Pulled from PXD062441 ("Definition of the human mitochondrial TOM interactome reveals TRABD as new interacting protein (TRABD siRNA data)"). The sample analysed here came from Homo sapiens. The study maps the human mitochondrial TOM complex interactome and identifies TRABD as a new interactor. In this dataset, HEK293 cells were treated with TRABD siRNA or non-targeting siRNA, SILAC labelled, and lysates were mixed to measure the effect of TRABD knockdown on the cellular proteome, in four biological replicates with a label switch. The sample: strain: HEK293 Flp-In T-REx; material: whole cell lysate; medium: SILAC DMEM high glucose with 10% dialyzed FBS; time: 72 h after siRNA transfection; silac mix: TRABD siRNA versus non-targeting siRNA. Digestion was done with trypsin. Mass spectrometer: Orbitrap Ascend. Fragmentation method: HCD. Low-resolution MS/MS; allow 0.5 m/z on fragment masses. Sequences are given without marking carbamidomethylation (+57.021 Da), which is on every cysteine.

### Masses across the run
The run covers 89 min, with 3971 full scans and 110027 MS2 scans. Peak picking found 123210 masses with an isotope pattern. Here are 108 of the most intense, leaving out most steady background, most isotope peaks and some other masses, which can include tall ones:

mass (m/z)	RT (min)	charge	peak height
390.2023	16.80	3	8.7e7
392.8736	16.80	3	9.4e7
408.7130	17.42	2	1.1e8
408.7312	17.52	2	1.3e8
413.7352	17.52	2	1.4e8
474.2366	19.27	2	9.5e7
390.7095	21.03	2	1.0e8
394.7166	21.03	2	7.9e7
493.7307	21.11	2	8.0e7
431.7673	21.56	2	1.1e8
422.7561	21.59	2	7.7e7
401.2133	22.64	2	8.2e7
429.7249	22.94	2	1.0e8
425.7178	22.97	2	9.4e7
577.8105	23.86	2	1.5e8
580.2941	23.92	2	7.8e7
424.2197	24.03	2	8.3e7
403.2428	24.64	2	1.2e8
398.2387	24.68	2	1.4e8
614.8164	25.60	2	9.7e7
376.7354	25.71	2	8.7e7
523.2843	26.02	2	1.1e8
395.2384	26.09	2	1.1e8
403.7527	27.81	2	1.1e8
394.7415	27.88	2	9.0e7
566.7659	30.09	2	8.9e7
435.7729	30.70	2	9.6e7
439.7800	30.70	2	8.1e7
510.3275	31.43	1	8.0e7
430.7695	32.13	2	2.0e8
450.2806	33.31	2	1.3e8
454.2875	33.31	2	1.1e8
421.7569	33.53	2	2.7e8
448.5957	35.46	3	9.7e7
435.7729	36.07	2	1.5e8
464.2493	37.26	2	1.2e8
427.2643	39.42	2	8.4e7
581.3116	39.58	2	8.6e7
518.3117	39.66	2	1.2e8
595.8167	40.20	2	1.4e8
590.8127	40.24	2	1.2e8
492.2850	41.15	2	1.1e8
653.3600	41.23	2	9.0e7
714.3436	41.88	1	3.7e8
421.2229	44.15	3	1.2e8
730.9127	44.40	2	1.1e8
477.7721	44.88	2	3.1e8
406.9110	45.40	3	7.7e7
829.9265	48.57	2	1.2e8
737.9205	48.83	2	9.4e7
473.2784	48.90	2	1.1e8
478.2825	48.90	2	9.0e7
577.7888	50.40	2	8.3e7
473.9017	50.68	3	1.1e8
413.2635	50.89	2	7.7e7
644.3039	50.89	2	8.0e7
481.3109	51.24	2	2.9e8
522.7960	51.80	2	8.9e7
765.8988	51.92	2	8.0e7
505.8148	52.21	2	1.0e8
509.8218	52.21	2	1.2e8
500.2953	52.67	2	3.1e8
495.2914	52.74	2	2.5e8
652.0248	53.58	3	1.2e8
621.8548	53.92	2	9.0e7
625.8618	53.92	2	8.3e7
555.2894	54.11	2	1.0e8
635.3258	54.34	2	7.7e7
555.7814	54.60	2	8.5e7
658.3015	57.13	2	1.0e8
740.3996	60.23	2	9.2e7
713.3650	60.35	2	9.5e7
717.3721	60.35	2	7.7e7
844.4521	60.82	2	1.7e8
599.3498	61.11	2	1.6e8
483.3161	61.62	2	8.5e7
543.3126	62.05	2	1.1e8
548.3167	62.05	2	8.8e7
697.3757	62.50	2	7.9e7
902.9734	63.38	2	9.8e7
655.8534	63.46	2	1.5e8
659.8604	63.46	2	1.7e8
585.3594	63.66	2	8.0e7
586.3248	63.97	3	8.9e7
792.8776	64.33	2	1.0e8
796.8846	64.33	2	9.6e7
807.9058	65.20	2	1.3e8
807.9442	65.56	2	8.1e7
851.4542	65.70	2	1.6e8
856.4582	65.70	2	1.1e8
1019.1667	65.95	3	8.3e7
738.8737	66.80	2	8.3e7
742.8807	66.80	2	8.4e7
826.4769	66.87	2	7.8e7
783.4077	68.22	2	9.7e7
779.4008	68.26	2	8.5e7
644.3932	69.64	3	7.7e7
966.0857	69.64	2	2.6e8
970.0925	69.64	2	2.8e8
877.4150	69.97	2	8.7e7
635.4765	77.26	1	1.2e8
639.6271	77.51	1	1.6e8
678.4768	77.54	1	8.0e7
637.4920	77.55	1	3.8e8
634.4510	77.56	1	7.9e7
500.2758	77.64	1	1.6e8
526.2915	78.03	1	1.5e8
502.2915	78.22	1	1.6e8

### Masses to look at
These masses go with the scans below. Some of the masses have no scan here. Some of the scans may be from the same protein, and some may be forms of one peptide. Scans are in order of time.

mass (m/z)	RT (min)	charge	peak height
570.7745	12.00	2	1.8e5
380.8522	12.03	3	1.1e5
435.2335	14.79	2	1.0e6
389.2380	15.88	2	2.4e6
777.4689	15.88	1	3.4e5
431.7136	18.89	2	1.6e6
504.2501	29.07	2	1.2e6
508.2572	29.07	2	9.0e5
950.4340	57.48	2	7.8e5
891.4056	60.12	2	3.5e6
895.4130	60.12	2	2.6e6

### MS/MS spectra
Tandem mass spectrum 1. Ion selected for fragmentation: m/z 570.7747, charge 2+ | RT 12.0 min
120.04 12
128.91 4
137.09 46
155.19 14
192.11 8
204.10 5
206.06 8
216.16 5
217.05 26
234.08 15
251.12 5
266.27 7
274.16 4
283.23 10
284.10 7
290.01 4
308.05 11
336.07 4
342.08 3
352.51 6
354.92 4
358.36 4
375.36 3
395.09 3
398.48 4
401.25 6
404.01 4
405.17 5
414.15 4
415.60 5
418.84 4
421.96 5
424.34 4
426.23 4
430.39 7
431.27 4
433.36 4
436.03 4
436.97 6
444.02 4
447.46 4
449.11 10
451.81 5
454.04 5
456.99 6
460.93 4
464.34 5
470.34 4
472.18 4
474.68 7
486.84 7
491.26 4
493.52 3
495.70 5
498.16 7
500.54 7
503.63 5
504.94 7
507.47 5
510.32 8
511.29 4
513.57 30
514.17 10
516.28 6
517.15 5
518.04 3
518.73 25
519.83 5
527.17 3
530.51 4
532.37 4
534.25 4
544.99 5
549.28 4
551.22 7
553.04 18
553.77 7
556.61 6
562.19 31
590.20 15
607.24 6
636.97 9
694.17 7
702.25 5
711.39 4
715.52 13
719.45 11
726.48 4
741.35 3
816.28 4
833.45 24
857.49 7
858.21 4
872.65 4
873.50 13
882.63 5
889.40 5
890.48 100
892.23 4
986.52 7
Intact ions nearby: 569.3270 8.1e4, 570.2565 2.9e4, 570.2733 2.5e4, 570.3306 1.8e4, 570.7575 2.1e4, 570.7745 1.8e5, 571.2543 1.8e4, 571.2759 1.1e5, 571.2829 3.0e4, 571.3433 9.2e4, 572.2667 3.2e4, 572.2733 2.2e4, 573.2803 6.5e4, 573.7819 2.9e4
Proposed sequence: NK[Label:13C(6)15N(2)]GNECFQK[Label:13C(6)15N(2)]
Confidence: 0.99
Assigned peaks: y1 (155.19), y2 (283.23), y3 (430.39), y4 (590.20), y5 (719.45), y6 (833.45), y7 (890.48), y8(2+) (514.17), b2 (251.12), b3 (308.05), b5 (551.22), b6 (711.39), b8 (986.52), y1-18 (137.09), y7-17 (873.50), b2-17 (234.08), b5-17 (534.25), prec-18(2+) (562.19), Imm-F (120.04)

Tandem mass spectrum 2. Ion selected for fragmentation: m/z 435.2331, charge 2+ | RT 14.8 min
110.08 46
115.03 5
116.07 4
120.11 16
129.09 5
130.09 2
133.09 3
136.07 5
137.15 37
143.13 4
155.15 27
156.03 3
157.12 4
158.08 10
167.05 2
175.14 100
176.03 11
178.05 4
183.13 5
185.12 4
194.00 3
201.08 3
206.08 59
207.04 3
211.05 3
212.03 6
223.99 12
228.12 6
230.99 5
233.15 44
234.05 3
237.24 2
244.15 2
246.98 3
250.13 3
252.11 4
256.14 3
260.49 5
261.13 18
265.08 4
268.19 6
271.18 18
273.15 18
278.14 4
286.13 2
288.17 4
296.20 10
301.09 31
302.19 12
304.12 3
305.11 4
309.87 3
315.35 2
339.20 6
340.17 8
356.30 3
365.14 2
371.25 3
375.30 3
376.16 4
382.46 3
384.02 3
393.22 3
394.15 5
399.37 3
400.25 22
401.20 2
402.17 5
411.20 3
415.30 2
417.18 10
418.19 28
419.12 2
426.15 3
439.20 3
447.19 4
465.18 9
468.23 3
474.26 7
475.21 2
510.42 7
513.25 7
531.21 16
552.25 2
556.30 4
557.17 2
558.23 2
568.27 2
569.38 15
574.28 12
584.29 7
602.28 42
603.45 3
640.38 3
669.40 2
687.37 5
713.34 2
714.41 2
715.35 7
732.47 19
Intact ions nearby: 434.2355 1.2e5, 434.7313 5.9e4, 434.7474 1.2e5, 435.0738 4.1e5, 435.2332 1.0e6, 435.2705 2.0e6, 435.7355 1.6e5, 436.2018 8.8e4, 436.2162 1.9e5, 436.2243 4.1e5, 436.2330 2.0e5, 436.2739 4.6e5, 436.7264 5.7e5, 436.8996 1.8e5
Proposed sequence: HYTEAIK[Label:13C(6)15N(2)]
Confidence: 0.99
Assigned peaks: y1 (155.15), y2 (268.19), y3 (339.20), y5 (569.38), y6 (732.47), b2 (301.09), b3 (402.17), b4 (531.21), b5 (602.28), y1-18 (137.15), b4-18 (513.25), b5-18 (584.29), a2 (273.15), a5 (574.28), Imm-Y (136.07), b5 isotope (603.45)

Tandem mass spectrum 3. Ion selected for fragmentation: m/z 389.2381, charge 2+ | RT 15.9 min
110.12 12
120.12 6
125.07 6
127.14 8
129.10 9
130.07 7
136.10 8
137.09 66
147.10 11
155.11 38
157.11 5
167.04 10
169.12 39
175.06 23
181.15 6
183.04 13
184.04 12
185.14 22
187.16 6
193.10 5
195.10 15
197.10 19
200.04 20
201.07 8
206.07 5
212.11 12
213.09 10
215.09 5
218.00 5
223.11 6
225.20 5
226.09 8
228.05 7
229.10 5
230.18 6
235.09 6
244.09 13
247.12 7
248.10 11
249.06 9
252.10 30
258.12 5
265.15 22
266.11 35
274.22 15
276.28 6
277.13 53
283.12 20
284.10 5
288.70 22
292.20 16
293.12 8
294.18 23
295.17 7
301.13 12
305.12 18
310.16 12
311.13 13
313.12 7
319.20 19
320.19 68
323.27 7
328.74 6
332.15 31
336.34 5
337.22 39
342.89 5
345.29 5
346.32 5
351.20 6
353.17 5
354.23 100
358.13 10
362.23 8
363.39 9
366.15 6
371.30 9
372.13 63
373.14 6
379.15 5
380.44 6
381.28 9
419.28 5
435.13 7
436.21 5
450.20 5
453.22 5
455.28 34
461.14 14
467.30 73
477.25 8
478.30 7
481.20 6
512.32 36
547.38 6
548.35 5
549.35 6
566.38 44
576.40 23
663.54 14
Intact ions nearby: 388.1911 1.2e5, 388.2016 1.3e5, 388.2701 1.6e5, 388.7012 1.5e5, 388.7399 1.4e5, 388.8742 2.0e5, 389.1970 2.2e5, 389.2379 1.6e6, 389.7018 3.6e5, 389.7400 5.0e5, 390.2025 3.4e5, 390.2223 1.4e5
Proposed sequence: NPVIAQK[Label:13C(6)15N(2)]
Confidence: 0.99
Assigned peaks: y1 (155.11), y3 (354.23), y4 (467.30), y5 (566.38), y6 (663.54), y6(2+) (332.15), b2 (212.11), b3 (311.13), y1-18 (137.09), y2-18 (265.15), y5-17 (549.35), b2-17 (195.10), b3-17 (294.18), b5-18 (477.25), y2 or a3 (283.12)

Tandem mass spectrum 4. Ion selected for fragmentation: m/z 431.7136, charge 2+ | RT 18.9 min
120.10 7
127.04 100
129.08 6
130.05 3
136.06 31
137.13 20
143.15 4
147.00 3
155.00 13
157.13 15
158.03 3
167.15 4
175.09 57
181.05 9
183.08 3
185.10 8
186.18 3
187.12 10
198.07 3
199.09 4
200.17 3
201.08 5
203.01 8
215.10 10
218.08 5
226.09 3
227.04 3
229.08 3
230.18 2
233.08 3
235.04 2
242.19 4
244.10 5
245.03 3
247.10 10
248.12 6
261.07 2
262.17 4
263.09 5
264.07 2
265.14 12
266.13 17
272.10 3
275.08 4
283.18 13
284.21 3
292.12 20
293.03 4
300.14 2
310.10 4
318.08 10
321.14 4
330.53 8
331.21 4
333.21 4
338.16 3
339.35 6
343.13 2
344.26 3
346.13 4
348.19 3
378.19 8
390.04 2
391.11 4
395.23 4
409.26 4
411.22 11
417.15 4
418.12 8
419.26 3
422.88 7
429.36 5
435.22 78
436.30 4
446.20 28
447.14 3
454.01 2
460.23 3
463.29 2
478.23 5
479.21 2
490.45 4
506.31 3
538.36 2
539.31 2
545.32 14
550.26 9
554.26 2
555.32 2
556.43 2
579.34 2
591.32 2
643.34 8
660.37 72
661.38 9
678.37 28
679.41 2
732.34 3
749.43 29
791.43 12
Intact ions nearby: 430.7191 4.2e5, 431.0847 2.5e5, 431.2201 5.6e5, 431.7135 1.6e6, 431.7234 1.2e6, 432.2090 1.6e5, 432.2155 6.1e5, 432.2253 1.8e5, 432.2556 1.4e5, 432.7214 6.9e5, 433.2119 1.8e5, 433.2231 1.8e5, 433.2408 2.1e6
Proposed sequence: AMDVYQK[Label:13C(6)15N(2)]
Confidence: 0.99
Assigned peaks: y1 (155.00), y2 (283.18), y3 (446.20), y4 (545.32), y5 (660.37), y6 (791.43), b2 (203.01), b3 (318.08), b4 (417.15), y2-18 (265.14), y2-17 (266.13), y5-17 (643.34), b2-18 (185.10), b3-18 (300.14), a2 (175.09), Imm-Y (136.06), y3 isotope (447.14), y5 isotope (661.38)

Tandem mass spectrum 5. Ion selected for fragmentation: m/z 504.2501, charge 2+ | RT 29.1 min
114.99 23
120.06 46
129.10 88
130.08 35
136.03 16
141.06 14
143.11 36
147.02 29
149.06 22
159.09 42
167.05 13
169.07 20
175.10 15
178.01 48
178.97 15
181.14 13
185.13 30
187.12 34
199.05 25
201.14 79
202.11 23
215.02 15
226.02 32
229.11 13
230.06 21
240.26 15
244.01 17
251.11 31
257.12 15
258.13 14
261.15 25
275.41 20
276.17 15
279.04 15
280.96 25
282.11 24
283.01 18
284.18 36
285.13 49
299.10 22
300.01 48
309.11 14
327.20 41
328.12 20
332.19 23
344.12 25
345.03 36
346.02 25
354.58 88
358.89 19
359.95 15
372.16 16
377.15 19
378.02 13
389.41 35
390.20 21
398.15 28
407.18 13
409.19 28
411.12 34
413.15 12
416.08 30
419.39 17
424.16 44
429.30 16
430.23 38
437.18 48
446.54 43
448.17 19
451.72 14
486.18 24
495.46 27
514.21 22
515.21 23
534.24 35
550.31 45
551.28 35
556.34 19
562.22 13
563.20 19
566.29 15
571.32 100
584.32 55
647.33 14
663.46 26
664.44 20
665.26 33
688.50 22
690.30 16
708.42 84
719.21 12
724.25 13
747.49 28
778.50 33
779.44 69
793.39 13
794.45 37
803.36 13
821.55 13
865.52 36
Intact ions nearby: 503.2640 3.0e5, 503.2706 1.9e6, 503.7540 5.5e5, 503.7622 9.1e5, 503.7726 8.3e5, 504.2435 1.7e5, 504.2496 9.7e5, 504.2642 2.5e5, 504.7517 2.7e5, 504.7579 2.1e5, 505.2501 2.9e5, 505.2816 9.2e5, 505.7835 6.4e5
Proposed sequence: DAIHFYNK
Confidence: 0.99
Assigned peaks: y1 (147.02), y2 (261.15), y3 (424.16), y4 (571.32), y5 (708.42), y6 (821.55), b2 (187.12), b3 (300.01), b4 (437.18), b5 (584.32), y1-18 (129.10), y3-17 (407.18), b2-18 (169.07), b5-18 (566.29), a2 (159.09), prec-18(2+) (495.46), Imm-F (120.06), Imm-Y (136.03)

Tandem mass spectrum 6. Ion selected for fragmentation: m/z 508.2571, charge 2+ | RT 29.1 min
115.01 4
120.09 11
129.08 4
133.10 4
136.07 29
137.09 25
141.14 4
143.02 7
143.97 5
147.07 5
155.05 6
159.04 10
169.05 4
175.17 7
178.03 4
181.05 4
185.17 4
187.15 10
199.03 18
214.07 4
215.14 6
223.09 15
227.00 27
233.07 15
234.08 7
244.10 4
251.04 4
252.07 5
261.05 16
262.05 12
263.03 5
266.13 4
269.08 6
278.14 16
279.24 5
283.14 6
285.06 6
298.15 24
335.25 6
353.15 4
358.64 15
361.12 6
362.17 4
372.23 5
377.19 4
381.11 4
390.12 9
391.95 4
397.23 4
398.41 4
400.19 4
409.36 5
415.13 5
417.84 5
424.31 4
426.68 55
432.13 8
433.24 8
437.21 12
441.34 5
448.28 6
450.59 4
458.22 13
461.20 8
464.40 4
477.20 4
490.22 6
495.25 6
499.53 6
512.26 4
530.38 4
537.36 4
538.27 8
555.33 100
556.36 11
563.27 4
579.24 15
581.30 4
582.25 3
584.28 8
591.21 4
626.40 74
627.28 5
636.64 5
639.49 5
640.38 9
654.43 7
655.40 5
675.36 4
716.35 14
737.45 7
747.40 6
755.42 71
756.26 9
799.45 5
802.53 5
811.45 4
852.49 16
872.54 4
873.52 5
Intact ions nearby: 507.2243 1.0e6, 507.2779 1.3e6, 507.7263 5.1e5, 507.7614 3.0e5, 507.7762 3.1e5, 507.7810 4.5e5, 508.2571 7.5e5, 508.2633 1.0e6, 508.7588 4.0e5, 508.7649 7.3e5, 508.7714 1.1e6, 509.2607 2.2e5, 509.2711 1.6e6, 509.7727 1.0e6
Relative to scan 5, the neutral mass is about 8.01 Da heavier. The peaks in common include that scan's b2, b4 and b5. Shifted by that mass: that scan's y1 to 155.05, y2 to 269.08, y3 to 432.13, y4 to 579.24, y5 to 716.35.
Proposed sequence: DAIHFYNK[Label:13C(6)15N(2)]
Confidence: 0.90
Assigned peaks: y1 (155.05), y2 (269.08), y3 (432.13), y4 (579.24), y5 (716.35), y5(2+) (358.64), b2 (187.15), b4 (437.21), b5 (584.28), b6 (747.40), b2-18 (169.05), a2 (159.04), Imm-F (120.09), Imm-Y (136.07)

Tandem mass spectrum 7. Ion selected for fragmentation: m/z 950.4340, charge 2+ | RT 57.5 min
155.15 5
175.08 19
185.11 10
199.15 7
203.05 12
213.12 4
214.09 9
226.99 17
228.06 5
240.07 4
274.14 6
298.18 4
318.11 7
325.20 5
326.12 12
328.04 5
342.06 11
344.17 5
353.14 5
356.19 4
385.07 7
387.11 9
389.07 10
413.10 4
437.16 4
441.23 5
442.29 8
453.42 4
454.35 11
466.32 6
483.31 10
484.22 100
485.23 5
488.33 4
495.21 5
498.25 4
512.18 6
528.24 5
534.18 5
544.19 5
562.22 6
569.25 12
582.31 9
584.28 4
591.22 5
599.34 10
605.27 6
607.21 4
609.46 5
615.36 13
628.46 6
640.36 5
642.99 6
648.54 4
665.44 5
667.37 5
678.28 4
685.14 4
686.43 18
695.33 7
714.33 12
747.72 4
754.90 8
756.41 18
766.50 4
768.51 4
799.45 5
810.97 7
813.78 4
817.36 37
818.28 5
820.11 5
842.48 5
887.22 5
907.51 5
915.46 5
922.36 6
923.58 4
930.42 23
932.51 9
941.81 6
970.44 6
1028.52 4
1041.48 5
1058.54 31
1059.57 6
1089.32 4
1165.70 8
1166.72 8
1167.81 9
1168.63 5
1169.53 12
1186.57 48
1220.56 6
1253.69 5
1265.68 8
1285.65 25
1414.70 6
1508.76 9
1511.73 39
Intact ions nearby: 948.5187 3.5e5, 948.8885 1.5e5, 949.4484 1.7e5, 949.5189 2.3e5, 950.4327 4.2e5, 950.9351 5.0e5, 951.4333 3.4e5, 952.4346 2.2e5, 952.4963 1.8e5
Proposed sequence: AMADPEVQQIMSDPAMR[Label:13C(6)15N(4)]
Confidence: 0.99
Assigned peaks: y3 (387.11), y4 (484.22), y5 (599.34), y7 (817.36), y8 (930.42), y9 (1058.54), y10 (1186.57), y11 (1285.65), y12 (1414.70), y13 (1511.73), y13(2+) (756.41), b2 (203.05), b3 (274.14), b4 (389.07), b6 (615.36), b7 (714.33), b8 (842.48), b9 (970.44), y2-18 (298.18), y5-17 (582.31), y7-18 (799.45), y9-17 (1041.48), y10-17 (1169.53), a2 (175.08), y1 or b2-18 (185.11), y6 or a7 (686.43), y4 isotope (485.23), y7 isotope (818.28), y9 isotope (1059.57)

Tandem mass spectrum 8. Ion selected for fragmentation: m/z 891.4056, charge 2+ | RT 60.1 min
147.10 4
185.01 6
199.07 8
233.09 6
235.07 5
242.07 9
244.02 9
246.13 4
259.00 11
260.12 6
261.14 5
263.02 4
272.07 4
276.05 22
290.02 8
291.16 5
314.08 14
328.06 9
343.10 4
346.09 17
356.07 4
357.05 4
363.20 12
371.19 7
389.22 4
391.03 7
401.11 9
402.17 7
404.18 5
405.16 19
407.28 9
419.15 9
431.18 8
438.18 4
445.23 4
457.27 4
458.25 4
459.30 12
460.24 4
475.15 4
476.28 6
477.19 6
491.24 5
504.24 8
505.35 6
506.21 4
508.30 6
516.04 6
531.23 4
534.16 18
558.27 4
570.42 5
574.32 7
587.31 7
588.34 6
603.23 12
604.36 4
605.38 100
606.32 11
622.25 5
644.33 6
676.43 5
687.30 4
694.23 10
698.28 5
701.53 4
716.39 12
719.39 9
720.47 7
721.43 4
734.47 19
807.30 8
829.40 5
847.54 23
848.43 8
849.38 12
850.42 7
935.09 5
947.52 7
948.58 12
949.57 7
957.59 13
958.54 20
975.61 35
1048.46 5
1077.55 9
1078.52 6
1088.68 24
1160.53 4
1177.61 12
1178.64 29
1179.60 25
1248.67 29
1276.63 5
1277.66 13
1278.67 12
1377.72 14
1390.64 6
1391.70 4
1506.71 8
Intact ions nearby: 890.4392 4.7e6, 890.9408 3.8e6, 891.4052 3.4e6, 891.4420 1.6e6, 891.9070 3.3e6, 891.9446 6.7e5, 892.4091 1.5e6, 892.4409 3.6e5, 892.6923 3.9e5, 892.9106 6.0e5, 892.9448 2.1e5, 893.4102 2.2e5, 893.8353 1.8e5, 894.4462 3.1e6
Proposed sequence: DCEECIQLEPTFIK
Confidence: 0.99
Assigned peaks: y1 (147.10), y3 (407.28), y4 (508.30), y5 (605.38), y6 (734.47), y7 (847.54), y8 (975.61), y9 (1088.68), y10 (1248.67), y11 (1377.72), y12 (1506.71), b2 (276.05), b3 (405.16), b4 (534.16), b5 (694.23), b6 (807.30), b8 (1048.46), b9 (1177.61), y3-18 (389.22), y4-17 (491.24), y5-18 (587.31), y6-18 (716.39), y8-18 (957.59), y8-17 (958.54), b9-17 (1160.53), y5 isotope (606.32), y7 isotope (848.43)

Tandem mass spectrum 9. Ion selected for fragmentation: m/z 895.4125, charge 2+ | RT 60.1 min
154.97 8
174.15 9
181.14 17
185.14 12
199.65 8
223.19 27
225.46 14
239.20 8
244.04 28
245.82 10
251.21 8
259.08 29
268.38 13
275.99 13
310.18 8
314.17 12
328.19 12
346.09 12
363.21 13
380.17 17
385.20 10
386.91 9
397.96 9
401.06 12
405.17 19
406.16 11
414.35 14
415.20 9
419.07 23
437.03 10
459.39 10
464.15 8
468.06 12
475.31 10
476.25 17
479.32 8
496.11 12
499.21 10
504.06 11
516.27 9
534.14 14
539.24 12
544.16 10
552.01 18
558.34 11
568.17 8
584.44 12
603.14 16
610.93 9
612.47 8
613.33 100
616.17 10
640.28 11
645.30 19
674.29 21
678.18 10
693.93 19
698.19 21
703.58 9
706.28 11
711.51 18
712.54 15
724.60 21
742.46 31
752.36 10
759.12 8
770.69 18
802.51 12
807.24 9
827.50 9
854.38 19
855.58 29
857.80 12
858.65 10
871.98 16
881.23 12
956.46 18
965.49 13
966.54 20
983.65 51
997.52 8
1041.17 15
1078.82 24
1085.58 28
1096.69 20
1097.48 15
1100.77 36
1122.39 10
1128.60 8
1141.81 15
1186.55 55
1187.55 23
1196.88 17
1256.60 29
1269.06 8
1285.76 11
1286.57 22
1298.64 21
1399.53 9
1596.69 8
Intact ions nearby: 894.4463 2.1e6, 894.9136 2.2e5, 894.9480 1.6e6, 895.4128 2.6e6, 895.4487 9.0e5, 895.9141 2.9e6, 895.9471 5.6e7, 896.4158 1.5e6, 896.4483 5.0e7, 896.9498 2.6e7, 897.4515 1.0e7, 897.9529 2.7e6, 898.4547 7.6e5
Compared with scan 8, this peptide measures about 8.01 Da heavier. Shared peaks include that scan's b2, b3, b4 and b6. Shifted by that mass: scan 8's y1 to 154.97, y5 to 613.33, y6 to 742.46, y7 to 855.58, y8 to 983.65.
Proposed sequence: DCEECIQLEPTFIK[Label:13C(6)15N(2)]
Confidence: 0.99
Assigned peaks: y1 (154.97), y2 (268.38), y5 (613.33), y6 (742.46), y7 (855.58), y8 (983.65), y9 (1096.69), b2 (275.99), b3 (405.17), b4 (534.14), b6 (807.24), y2-17 (251.21), y8-17 (966.54), y4 or b4-18 (516.27), y10 or b10-18 (1256.60)

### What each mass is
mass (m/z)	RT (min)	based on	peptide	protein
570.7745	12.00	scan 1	NK[Label:13C(6)15N(2)]GNECFQK[Label:13C(6)15N(2)]	STIP1
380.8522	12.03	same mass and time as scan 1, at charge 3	NK[Label:13C(6)15N(2)]GNECFQK[Label:13C(6)15N(2)]	STIP1
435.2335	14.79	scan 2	HYTEAIK[Label:13C(6)15N(2)]	STIP1
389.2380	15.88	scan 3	NPVIAQK[Label:13C(6)15N(2)]	STIP1
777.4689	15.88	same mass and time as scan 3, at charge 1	NPVIAQK[Label:13C(6)15N(2)]	STIP1
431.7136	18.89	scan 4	AMDVYQK[Label:13C(6)15N(2)]	STIP1
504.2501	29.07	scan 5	DAIHFYNK	STIP1
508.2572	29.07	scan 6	DAIHFYNK[Label:13C(6)15N(2)]	STIP1
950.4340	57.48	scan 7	AMADPEVQQIMSDPAMR[Label:13C(6)15N(4)]	STIP1
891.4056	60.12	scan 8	DCEECIQLEPTFIK	STIP1
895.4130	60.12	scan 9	DCEECIQLEPTFIK[Label:13C(6)15N(2)]	STIP1

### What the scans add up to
- Scans 1, 2, 3, 4, 5, 6, 7, 8 and 9: 7 peptides of Stress-induced-phosphoprotein 1 (STIP1, P31948). These scans cover residues 318-325, 365-373, 382-388, 416-429, 447-453, 489-505 and 524-530 of its 543 residues.